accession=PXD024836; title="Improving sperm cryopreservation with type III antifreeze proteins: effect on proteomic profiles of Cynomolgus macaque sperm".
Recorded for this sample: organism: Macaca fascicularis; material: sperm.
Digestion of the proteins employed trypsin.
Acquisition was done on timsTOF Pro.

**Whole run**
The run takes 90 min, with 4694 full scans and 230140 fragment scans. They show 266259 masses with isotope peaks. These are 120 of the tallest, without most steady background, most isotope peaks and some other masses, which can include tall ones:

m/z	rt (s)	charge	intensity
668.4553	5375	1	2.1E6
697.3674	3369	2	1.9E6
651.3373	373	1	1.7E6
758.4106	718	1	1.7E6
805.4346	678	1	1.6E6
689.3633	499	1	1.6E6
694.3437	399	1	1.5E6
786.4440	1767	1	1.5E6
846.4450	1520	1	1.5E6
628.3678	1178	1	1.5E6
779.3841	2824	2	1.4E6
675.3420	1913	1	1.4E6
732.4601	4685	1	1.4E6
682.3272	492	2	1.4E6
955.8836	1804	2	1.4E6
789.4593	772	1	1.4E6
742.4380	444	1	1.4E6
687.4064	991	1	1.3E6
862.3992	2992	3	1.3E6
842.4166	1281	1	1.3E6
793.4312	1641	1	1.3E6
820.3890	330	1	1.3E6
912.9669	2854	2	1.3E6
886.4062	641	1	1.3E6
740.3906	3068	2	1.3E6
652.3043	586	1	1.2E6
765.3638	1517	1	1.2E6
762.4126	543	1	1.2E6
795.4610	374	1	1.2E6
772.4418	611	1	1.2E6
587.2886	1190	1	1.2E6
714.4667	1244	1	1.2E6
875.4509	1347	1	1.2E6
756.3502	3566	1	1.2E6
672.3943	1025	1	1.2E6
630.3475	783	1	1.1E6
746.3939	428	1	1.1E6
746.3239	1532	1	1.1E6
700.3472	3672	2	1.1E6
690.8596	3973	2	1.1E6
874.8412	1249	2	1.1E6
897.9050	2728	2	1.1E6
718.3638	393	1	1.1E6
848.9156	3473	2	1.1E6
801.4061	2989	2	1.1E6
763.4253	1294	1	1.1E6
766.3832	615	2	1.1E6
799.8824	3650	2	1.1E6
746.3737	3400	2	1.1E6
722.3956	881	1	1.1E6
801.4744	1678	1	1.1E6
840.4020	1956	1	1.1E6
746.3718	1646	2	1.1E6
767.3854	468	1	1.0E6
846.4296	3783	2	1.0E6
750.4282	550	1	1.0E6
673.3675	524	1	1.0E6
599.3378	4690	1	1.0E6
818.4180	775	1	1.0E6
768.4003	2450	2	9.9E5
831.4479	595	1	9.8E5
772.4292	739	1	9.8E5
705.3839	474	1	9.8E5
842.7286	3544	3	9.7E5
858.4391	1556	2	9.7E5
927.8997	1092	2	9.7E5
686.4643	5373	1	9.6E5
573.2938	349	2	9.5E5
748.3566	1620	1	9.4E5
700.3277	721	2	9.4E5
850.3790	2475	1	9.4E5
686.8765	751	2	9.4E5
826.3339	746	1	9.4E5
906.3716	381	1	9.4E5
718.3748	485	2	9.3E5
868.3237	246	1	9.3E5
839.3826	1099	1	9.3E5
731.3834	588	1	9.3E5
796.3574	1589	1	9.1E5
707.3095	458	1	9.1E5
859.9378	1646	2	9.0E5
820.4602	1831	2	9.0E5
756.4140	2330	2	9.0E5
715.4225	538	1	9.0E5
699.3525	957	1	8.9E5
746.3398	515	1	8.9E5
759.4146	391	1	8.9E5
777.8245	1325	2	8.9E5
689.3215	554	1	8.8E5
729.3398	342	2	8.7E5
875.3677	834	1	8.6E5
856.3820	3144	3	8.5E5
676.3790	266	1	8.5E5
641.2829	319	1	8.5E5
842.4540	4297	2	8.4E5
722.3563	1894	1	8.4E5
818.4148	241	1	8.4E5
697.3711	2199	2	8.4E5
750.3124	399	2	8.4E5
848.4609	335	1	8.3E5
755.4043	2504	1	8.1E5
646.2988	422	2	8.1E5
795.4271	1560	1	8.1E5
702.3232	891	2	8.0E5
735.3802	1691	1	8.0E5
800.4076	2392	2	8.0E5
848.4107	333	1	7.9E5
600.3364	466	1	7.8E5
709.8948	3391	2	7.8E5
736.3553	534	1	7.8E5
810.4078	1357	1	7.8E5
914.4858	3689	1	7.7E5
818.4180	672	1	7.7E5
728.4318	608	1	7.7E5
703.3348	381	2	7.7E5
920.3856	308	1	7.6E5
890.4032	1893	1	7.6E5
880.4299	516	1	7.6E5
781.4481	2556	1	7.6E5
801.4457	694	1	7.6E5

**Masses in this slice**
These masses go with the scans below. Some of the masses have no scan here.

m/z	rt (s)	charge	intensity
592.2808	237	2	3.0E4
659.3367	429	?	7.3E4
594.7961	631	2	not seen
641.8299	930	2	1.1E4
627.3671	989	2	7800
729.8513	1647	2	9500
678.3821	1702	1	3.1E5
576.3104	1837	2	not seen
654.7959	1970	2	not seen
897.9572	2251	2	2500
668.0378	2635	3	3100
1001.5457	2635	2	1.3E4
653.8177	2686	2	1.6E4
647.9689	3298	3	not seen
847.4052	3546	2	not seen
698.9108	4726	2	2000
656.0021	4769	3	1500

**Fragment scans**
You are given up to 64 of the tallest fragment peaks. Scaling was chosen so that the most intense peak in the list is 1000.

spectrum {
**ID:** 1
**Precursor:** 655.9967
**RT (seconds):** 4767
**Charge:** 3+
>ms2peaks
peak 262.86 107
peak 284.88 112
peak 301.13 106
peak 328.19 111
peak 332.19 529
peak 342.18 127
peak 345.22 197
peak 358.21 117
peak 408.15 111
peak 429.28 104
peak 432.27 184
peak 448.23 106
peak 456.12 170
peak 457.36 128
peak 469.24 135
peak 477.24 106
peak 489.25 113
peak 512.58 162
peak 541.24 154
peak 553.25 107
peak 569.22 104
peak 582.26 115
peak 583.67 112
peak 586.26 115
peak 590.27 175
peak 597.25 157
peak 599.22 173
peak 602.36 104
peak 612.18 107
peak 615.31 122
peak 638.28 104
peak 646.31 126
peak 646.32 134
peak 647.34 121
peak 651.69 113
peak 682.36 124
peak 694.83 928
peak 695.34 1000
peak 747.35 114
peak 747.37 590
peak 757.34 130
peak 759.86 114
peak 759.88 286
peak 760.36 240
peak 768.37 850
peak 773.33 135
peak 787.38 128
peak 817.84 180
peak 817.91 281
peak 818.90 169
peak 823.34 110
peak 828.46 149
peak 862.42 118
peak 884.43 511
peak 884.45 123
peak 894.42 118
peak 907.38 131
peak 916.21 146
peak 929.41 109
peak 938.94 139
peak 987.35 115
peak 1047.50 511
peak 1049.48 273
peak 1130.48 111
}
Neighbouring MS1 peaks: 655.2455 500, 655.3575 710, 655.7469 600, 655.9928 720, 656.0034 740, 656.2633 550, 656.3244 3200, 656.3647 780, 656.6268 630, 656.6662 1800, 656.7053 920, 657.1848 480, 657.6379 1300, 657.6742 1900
Best match: FALVFPLMYHTWN[Deamidated]GIR
Probability correct: 0.98
Competing matches: nothing close
Explained peaks: 328.19 -> y(3)-NH3; 332.19 -> b(3); 342.18 -> int. PLM; 345.22 -> y(3); 358.21 -> int. FPL; 489.25 -> int. FPLM; 646.31 -> y(10) 2+; 646.32 -> y(5); 694.83 -> y(11) 2+; 695.34 -> y(11) 2+ isotope; 747.37 -> y(6); 759.86 -> y(12)-NH3 2+; 768.37 -> y(12) 2+; 817.91 -> y(13) 2+; 884.43 -> y(7); 1047.50 -> y(8)

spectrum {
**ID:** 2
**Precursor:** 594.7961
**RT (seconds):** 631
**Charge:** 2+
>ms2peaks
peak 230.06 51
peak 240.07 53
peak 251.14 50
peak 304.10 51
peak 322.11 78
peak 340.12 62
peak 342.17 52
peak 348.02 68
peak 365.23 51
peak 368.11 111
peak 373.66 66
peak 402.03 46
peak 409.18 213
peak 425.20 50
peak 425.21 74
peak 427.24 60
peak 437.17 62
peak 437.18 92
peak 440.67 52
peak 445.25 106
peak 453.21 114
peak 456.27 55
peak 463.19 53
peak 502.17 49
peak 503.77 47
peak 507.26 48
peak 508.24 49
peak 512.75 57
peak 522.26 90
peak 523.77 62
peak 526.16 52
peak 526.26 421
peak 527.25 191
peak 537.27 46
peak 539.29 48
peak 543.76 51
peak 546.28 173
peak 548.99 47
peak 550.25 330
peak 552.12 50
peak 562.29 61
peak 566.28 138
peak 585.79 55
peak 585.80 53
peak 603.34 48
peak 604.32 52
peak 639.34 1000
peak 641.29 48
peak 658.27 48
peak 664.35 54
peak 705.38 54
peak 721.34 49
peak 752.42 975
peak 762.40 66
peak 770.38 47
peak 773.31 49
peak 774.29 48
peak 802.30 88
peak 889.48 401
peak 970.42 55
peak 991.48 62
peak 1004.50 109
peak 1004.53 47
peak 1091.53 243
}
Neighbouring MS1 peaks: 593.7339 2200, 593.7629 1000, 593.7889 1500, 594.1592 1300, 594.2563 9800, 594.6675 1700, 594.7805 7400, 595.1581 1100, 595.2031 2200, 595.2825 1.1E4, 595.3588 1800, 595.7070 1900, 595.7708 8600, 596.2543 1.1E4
Best match: PSDHLITSYR
Probability correct: 0.99
Competing matches: nothing close
Explained peaks: 425.21 -> y(3); 437.17 -> b(4); 445.25 -> y(7) 2+; 453.21 -> int. SDHL; 508.24 -> y(4)-H2O; 522.26 -> a(5); 526.26 -> y(4); 537.27 -> y(9)-H2O 2+; 546.28 -> y(9) 2+; 550.25 -> b(5); 585.80 -> p-H2O 2+; 639.34 -> y(5); 752.42 -> y(6); 889.48 -> y(7); 1004.50 -> y(8); 1091.53 -> y(9)

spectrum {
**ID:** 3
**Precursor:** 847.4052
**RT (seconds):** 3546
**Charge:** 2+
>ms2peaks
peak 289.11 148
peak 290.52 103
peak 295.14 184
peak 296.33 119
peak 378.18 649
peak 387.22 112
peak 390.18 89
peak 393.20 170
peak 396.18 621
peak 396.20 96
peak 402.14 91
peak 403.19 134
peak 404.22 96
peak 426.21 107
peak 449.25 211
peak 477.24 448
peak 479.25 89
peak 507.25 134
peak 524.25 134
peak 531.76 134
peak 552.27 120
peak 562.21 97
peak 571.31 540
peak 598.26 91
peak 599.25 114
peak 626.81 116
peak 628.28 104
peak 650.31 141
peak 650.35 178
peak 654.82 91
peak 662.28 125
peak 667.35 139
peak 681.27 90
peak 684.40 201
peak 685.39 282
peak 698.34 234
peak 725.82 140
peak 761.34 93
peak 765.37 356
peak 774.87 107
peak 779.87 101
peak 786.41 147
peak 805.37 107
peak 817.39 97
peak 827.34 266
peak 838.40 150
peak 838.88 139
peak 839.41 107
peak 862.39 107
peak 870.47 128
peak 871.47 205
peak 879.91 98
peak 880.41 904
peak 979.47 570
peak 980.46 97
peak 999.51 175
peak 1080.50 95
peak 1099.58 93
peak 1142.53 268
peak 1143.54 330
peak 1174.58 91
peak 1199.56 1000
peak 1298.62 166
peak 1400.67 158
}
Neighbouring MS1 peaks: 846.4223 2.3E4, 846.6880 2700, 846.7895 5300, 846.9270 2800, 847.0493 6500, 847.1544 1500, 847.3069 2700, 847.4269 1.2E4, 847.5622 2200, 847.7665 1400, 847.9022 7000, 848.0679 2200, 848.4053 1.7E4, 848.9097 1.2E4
Best match: FFTVGYVDDTQFVR
Probability correct: 0.99
Competing matches: nothing close
Explained peaks: 295.14 -> b(2); 378.18 -> b(3)-H2O; 396.20 -> b(3); 404.22 -> y(3)-NH3; 477.24 -> b(4)-H2O; 552.27 -> b(5); 650.35 -> y(5); 765.37 -> y(13)-NH3 2+; 838.40 -> p-H2O 2+; 838.88 -> p-NH3 2+; 862.39 -> y(7)-H2O; 880.41 -> y(7); 979.47 -> y(8); 1142.53 -> y(9); 1143.54 -> y(9) isotope; 1199.56 -> y(10); 1298.62 -> y(11)

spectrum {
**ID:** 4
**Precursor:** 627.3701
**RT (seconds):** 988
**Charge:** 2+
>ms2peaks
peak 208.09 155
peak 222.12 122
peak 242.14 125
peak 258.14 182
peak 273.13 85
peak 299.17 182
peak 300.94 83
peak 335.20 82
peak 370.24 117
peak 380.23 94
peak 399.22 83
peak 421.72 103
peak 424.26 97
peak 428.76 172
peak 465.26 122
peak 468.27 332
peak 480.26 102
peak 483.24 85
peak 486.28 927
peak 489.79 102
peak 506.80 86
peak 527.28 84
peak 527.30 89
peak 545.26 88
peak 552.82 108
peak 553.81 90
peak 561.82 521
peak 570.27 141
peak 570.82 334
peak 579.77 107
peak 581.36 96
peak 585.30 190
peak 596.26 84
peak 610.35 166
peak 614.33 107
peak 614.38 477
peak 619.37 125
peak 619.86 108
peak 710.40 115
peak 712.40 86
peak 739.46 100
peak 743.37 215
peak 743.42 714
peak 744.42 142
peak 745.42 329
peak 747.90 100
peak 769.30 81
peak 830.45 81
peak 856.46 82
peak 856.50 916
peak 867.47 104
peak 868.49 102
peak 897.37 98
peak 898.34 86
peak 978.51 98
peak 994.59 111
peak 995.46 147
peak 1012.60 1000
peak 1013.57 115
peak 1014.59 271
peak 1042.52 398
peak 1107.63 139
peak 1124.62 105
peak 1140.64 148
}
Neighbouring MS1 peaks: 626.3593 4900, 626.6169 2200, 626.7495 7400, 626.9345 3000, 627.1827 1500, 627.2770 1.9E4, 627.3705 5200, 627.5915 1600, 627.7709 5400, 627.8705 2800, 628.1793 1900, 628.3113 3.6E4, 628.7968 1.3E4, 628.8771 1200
Best match: LQGVLEKPLEK
Probability correct: 0.99
Competing matches: nothing close
Explained peaks: 242.14 -> b(2); 258.14 -> y(2)-H2O; 299.17 -> b(3); 380.23 -> b(4)-H2O; 424.26 -> b(8)-H2O 2+; 428.76 -> y(7) 2+; 468.27 -> y(4)-H2O; 486.28 -> y(4); 489.79 -> b(9) 2+; 506.80 -> y(9) 2+; 561.82 -> y(10)-H2O 2+; 570.82 -> y(10) 2+; 614.38 -> y(5); 743.42 -> y(6); 856.50 -> y(7); 994.59 -> y(9)-H2O; 1012.60 -> y(9); 1107.63 -> b(10); 1140.64 -> y(10)

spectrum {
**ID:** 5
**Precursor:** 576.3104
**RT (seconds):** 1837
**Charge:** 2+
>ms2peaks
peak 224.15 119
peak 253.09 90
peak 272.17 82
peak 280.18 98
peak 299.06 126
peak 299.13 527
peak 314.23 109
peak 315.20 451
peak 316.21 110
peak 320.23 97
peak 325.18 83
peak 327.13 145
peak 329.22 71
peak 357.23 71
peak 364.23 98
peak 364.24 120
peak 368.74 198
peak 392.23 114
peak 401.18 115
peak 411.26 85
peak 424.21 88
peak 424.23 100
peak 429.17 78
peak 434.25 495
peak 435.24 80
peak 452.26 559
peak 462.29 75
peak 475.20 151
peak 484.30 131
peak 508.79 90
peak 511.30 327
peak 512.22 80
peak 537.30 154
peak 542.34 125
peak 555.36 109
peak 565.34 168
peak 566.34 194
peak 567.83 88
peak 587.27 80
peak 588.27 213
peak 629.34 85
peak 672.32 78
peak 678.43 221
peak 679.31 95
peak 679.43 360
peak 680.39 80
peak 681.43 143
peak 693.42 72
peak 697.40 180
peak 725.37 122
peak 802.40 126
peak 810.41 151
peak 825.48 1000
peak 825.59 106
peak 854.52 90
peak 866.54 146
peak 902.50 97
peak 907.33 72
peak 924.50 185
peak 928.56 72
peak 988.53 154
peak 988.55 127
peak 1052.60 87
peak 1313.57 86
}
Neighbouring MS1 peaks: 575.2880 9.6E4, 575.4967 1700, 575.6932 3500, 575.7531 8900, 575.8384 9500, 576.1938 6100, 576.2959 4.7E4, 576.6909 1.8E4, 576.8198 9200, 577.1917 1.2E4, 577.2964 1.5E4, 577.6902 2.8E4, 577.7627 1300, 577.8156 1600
Best match: YYFLLHPAK
Probability correct: 0.99
Competing matches: nothing close
Explained peaks: 299.13 -> a(2); 315.20 -> y(3); 327.13 -> b(2); 434.25 -> y(4)-H2O; 452.26 -> y(4); 511.30 -> int. FLLH; 537.30 -> int. YFLL; 565.34 -> y(5); 587.27 -> b(4); 678.43 -> y(6); 825.48 -> y(7); 988.55 -> y(8)

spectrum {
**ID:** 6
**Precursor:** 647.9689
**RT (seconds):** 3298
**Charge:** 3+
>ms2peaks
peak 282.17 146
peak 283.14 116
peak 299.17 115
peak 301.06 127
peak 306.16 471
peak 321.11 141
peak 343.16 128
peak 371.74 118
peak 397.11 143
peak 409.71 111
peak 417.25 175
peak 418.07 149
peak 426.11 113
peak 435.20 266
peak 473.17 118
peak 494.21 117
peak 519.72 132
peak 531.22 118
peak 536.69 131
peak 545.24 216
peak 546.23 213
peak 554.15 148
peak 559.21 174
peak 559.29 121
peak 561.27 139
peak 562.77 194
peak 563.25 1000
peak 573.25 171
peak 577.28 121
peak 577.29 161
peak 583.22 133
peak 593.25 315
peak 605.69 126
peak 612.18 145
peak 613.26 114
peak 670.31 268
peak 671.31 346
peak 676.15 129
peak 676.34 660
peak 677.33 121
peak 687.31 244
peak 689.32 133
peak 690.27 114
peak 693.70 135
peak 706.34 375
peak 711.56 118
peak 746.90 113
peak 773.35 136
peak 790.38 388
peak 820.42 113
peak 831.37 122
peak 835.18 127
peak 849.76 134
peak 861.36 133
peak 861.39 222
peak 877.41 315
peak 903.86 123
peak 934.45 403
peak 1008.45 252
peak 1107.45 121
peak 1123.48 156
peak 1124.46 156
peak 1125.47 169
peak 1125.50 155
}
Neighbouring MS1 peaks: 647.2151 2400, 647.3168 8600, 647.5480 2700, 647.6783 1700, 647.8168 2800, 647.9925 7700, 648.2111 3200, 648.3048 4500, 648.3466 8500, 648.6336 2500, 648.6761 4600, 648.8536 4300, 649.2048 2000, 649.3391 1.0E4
Best match: LTTFNEIDMSNIQEMR
Probability correct: 0.99
Competing matches: nothing close
Explained peaks: 306.16 -> y(2); 435.20 -> y(3); 545.24 -> y(4)-H2O; 546.23 -> y(4)-NH3; 559.29 -> b(5)-H2O; 563.25 -> y(4); 577.29 -> b(5); 676.34 -> y(5); 706.34 -> b(6); 773.35 -> y(6)-NH3; 790.38 -> y(6); 877.41 -> y(7); 934.45 -> b(8); 1008.45 -> y(8); 1123.48 -> y(9)

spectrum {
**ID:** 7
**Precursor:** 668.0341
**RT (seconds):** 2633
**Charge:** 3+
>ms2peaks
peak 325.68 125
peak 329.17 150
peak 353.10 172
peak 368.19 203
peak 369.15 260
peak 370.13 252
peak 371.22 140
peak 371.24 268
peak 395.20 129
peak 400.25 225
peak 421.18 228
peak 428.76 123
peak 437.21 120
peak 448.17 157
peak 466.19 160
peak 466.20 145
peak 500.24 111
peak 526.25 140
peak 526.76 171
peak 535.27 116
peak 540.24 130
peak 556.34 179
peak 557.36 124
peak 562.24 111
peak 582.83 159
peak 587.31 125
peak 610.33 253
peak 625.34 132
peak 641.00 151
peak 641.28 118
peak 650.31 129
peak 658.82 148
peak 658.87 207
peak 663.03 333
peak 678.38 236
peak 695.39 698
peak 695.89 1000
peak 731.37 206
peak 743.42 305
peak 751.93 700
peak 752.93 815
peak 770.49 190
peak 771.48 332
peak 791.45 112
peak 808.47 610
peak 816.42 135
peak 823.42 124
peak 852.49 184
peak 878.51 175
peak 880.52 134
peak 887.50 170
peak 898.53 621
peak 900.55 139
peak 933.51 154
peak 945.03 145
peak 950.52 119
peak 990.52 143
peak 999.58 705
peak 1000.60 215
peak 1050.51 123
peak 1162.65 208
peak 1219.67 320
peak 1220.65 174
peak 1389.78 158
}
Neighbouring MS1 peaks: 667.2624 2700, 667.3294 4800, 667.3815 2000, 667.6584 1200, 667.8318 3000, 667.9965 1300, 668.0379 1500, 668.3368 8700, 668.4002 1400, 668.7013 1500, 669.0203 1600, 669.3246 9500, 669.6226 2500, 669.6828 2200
Best match: NNASLIGLGYTQTLRPGVK
Probability correct: 0.99
Competing matches: nothing close
Explained peaks: 369.15 -> b(4)-H2O; 370.13 -> b(4)-NH3; 371.24 -> int. TLR; 400.25 -> y(4); 500.24 -> b(5); 556.34 -> y(5); 610.33 -> y(11) 2+; 695.39 -> y(13) 2+; 695.89 -> y(13) 2+ isotope; 743.42 -> y(14)-NH3 2+; 751.93 -> y(14) 2+; 770.49 -> y(7); 808.47 -> y(15) 2+; 823.42 -> b(9)-NH3; 878.51 -> y(17)-H2O 2+; 880.52 -> y(8)-H2O; 887.50 -> y(17) 2+; 898.53 -> y(8); 999.58 -> y(9); 1162.65 -> y(10); 1219.67 -> y(11); 1389.78 -> y(13)

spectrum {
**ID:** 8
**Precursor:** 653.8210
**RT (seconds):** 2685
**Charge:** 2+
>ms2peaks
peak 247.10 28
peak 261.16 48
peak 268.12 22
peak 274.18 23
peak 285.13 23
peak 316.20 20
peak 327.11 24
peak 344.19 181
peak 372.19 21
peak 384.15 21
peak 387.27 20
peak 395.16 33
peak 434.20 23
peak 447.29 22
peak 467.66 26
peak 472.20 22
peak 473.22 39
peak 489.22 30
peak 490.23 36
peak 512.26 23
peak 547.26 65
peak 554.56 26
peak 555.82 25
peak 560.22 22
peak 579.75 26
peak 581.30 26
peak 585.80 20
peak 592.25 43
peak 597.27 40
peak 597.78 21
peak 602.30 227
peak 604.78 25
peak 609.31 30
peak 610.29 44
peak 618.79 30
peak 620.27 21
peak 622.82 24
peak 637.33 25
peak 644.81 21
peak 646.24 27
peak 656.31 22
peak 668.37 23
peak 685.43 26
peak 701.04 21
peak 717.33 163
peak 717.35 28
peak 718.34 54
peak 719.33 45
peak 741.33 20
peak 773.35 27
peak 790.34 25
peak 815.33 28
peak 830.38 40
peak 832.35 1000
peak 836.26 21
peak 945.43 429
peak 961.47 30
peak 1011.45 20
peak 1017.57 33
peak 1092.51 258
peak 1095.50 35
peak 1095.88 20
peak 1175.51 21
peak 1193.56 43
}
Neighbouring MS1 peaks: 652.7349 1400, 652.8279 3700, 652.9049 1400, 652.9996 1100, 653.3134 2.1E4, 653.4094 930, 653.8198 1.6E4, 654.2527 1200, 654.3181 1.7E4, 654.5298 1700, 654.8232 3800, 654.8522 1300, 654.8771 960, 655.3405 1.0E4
Best match: LTFIN[Deamidated]DLC[Carbamidomethyl]GPR
Probability correct: 0.99
Competing matches: nothing close
Explained peaks: 261.16 -> int. FI; 344.19 -> b(3)-H2O; 472.20 -> y(4)-NH3; 473.22 -> y(8) 2+; 489.22 -> y(4); 597.27 -> y(10) 2+; 602.30 -> y(5); 644.81 -> p-H2O 2+; 717.33 -> y(6); 815.33 -> y(7)-NH3; 832.35 -> y(7); 945.43 -> y(8); 1092.51 -> y(9); 1193.56 -> y(10)

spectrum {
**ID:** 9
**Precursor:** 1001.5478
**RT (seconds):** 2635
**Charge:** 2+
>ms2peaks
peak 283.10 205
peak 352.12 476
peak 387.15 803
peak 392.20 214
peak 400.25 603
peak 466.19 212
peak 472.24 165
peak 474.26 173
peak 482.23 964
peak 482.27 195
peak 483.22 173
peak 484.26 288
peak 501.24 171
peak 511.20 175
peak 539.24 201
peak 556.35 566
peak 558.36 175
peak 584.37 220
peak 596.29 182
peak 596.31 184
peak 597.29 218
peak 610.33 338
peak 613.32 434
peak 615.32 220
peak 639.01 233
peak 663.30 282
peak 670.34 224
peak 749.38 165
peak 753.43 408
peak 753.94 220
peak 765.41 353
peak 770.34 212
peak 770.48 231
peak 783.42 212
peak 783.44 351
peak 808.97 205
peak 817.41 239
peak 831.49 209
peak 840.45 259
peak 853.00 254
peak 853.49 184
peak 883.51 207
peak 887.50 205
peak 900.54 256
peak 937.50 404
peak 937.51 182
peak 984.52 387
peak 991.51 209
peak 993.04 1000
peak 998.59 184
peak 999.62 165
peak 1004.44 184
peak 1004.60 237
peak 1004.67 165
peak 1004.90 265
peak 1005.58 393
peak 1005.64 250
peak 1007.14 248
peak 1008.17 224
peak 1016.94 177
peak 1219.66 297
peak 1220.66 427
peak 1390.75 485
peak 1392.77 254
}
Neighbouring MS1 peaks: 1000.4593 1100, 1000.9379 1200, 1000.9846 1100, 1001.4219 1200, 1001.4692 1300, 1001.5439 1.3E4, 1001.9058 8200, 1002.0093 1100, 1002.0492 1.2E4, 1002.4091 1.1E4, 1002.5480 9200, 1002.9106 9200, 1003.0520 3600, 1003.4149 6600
The same neutral mass as scan 7, at another charge and at about the same time. Recurring here: scan 7's y(4), y(5), y(7), y(11) and y(17) 2+.
Best match: NNASLIGLGYTQTLRPGVK
Probability correct: 0.90
Competing matches: nothing close
Explained peaks: 283.10 -> b(3)-NH3; 387.15 -> b(4); 400.25 -> y(4); 482.23 -> b(5)-H2O; 483.22 -> b(5)-NH3; 556.35 -> y(5); 596.29 -> b(6)-NH3; 613.32 -> b(6); 670.34 -> b(7); 765.41 -> b(8)-H2O; 770.48 -> y(7); 783.42 -> b(8); 840.45 -> b(9); 887.50 -> y(17) 2+; 993.04 -> p-NH3 2+; 1219.66 -> y(11); 1220.66 -> y(11) isotope

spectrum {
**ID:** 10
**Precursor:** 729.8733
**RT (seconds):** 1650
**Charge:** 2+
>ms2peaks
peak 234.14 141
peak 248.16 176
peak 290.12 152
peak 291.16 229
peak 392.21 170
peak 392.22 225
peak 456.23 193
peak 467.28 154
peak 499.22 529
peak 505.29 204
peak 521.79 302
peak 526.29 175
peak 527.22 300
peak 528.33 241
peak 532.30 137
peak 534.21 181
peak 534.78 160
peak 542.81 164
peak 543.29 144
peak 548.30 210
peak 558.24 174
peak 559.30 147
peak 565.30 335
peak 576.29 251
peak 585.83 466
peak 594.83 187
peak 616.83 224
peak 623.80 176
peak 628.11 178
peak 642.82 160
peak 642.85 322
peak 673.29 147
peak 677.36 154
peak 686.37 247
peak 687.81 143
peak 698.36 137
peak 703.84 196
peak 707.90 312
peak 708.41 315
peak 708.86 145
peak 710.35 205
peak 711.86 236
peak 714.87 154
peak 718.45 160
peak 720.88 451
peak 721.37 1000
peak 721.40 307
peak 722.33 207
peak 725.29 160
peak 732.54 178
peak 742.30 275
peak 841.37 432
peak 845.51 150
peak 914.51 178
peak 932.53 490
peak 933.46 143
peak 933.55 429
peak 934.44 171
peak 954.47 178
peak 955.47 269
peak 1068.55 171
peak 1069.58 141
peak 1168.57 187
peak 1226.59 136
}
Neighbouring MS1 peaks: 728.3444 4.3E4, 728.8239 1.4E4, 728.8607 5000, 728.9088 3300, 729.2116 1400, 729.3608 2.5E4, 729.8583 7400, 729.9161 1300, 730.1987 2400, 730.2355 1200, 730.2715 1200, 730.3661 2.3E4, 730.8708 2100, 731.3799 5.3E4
Best match: SSNTHSQVLLTGSK
Probability correct: 0.99
Competing matches: nothing close
Explained peaks: 392.22 -> y(4); 505.29 -> y(5); 526.29 -> y(10)-H2O 2+; 527.22 -> b(5); 576.29 -> b(11)-NH3 2+; 585.83 -> y(11) 2+; 642.85 -> y(12) 2+; 677.36 -> y(13)-H2O 2+; 686.37 -> y(13) 2+; 720.88 -> p-H2O 2+; 721.37 -> p-NH3 2+; 725.29 -> b(7)-NH3; 742.30 -> b(7); 841.37 -> b(8); 845.51 -> y(8); 914.51 -> y(9)-H2O; 932.53 -> y(9); 954.47 -> b(9); 1069.58 -> y(10)

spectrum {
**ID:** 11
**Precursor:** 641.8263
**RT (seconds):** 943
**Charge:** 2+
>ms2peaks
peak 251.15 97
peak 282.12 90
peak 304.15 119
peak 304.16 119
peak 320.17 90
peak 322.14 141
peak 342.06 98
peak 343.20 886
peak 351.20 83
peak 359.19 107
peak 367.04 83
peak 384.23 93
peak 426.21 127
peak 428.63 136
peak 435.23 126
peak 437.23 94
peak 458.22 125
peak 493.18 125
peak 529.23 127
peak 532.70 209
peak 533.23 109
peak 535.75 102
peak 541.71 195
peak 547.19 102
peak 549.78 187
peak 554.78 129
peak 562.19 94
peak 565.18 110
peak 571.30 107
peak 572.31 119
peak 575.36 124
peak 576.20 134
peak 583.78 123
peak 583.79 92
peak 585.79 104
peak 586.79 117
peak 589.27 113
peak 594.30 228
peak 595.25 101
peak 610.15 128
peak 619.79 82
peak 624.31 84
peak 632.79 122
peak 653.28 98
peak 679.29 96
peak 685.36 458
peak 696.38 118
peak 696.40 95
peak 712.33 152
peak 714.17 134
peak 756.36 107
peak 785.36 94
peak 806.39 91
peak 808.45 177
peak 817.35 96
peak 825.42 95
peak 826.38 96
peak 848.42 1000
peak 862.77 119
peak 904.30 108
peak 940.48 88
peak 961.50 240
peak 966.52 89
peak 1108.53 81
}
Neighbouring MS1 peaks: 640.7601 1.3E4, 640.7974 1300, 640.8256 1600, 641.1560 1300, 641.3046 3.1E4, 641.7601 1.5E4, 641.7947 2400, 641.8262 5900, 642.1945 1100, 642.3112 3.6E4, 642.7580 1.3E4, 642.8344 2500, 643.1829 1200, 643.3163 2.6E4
Best match: PSHIYNIDPAR
Probability correct: 0.99
Competing matches: nothing close
Explained peaks: 304.15 -> b(3)-H2O; 322.14 -> b(3); 343.20 -> y(3); 435.23 -> b(4); 549.78 -> y(9) 2+; 554.78 -> b(10) 2+; 685.36 -> y(6); 712.33 -> b(6); 825.42 -> b(7); 848.42 -> y(7); 961.50 -> y(8); 1108.53 -> b(10)

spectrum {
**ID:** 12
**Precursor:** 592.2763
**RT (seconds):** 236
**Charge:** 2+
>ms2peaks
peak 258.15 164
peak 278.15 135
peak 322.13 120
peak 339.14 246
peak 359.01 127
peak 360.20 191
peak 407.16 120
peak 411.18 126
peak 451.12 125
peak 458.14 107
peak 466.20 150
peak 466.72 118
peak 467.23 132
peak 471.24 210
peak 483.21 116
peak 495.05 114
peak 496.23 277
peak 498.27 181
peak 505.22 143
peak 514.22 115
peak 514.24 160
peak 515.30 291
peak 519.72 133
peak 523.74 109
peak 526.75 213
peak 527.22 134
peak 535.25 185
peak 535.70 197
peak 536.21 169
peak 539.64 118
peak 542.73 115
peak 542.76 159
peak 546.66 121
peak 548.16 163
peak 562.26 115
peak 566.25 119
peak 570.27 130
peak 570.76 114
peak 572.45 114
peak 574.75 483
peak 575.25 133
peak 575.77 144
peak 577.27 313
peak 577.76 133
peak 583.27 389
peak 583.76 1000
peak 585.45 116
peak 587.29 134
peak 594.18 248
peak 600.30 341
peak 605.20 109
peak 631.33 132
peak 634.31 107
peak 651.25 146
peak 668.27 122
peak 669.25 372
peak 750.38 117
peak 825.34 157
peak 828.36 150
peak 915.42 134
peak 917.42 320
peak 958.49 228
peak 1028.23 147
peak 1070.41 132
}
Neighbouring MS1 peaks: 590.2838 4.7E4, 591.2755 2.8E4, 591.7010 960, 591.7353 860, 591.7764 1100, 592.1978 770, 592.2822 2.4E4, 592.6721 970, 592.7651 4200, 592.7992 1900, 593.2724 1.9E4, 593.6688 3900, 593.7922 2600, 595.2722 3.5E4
Best match: GGHSNTDRPSR
Probability correct: 0.99
Competing matches: nothing close
Explained peaks: 339.14 -> b(4); 466.72 -> y(8) 2+; 498.27 -> y(4)-NH3; 505.22 -> b(10) 2+; 515.30 -> y(4); 526.75 -> y(9)-NH3 2+; 535.25 -> y(9) 2+; 536.21 -> b(6)-H2O; 583.27 -> p-H2O 2+; 583.76 -> p-NH3 2+; 651.25 -> b(7)-H2O; 669.25 -> b(7); 825.34 -> b(8); 915.42 -> y(8)-NH3

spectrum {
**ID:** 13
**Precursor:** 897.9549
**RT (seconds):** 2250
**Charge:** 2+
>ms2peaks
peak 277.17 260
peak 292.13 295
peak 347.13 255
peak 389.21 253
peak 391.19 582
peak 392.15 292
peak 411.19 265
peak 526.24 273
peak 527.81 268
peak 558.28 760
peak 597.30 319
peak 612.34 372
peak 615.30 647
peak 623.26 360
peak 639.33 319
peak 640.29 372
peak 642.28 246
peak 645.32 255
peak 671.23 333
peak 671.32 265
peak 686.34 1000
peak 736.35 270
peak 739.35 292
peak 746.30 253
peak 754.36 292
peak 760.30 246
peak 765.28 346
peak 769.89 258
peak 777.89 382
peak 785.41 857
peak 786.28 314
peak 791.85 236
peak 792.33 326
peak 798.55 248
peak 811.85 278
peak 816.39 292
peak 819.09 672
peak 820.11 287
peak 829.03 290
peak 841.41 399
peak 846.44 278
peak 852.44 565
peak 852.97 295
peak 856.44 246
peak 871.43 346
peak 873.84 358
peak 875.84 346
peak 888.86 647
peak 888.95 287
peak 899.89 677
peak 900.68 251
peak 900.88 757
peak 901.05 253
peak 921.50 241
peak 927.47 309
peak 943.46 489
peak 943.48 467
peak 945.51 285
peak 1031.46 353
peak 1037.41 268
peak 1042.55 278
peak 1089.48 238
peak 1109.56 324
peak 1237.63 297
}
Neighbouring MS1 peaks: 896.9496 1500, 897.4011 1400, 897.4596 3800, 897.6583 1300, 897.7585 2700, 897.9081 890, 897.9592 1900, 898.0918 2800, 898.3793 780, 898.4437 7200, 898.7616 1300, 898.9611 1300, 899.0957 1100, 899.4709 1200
Best match: LPEEGLNVSAVAGPADQK
Probability correct: 0.99
Competing matches: nothing close
Explained peaks: 526.24 -> b(5); 558.28 -> y(5); 597.30 -> y(6)-H2O; 615.30 -> y(6); 639.33 -> b(6); 640.29 -> int. PEEGLN; 686.34 -> y(7); 736.35 -> b(7)-NH3; 785.41 -> y(8); 841.41 -> y(17) 2+; 852.44 -> b(8); 856.44 -> y(9); 888.95 -> p-H2O 2+; 943.48 -> y(10); 1042.55 -> y(11); 1109.56 -> b(11); 1237.63 -> b(13)

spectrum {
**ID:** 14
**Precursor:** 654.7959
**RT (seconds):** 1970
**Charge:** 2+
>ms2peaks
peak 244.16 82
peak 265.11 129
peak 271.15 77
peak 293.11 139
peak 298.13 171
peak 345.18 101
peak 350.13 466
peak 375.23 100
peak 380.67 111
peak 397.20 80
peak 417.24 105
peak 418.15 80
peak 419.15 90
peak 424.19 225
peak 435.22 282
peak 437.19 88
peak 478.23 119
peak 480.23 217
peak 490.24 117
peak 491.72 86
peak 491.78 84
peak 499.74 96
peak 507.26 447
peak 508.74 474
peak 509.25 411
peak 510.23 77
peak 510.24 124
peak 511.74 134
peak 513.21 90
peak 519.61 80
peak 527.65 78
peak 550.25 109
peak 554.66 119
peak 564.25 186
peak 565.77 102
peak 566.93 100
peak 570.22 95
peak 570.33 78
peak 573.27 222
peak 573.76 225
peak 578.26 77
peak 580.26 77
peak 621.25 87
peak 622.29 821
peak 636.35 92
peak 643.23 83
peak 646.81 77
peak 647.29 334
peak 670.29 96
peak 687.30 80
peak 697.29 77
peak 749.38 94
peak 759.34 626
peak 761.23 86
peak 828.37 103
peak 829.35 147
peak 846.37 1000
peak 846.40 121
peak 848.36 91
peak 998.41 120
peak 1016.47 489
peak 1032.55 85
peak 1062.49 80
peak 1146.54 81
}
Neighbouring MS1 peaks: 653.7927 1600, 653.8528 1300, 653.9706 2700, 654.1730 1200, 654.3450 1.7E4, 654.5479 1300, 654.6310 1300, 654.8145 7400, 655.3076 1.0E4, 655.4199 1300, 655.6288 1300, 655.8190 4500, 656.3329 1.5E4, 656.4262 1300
Best match: YEGISHDFQGR
Probability correct: 0.99
Competing matches: nothing close
Explained peaks: 265.11 -> a(2); 293.11 -> b(2); 350.13 -> b(3); 480.23 -> y(8) 2+; 490.24 -> y(4)-NH3; 499.74 -> y(9)-H2O 2+; 507.26 -> y(4); 508.74 -> y(9) 2+; 550.25 -> b(5); 564.25 -> y(10)-H2O 2+; 573.27 -> y(10) 2+; 622.29 -> y(5); 687.30 -> b(6); 759.34 -> y(6); 828.37 -> y(7)-H2O; 829.35 -> y(7)-NH3; 846.37 -> y(7); 1016.47 -> y(9)

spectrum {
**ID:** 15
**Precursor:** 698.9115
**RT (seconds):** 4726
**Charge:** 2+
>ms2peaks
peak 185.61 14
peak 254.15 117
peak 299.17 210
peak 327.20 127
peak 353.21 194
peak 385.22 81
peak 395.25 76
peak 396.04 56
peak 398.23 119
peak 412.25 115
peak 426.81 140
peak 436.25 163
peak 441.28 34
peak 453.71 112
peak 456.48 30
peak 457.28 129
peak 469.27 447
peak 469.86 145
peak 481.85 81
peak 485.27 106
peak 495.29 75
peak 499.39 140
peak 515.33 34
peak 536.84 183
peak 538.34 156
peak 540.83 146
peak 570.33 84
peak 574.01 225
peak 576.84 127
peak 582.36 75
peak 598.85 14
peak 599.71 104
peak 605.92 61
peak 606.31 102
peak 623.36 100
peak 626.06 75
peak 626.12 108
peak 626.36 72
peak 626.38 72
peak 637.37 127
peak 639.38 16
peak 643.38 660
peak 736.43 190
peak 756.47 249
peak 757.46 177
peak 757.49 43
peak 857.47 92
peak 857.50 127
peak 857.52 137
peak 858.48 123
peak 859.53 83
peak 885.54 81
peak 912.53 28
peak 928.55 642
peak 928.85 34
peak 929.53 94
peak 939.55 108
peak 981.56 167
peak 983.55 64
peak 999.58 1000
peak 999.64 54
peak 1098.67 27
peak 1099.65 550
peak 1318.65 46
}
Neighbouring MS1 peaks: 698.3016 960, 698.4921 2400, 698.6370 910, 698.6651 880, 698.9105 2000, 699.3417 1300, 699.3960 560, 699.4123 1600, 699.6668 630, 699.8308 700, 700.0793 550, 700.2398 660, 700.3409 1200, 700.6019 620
Best match: ANLVAATLGAILNR
Probability correct: 0.99
Competing matches: nothing close
Explained peaks: 299.17 -> b(3); 327.20 -> int. NLV; 385.22 -> y(3)-NH3; 398.23 -> b(4); 412.25 -> int. AILN; 441.28 -> a(5); 469.27 -> b(5); 515.33 -> y(4); 540.83 -> y(11)-H2O 2+; 623.36 -> b(7)-H2O; 626.36 -> y(6)-NH3; 643.38 -> y(6); 736.43 -> b(8)-H2O; 756.47 -> y(7); 857.52 -> y(8); 928.55 -> y(9); 981.56 -> y(10)-H2O; 999.58 -> y(10); 1098.67 -> y(11)

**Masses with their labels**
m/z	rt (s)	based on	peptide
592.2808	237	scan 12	GGHSNTDRPSR
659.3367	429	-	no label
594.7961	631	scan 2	PSDHLITSYR
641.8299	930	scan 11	PSHIYNIDPAR
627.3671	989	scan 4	LQGVLEKPLEK
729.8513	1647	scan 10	SSNTHSQVLLTGSK
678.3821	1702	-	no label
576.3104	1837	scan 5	YYFLLHPAK
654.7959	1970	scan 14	YEGISHDFQGR
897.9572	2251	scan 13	LPEEGLNVSAVAGPADQK
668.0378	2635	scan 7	NNASLIGLGYTQTLRPGVK
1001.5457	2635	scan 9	NNASLIGLGYTQTLRPGVK
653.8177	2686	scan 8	LTFIN[Deamidated]DLC[Carbamidomethyl]GPR
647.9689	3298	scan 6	LTTFNEIDMSNIQEMR
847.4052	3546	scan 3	FFTVGYVDDTQFVR
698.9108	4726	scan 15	ANLVAATLGAILNR
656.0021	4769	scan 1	FALVFPLMYHTWN[Deamidated]GIR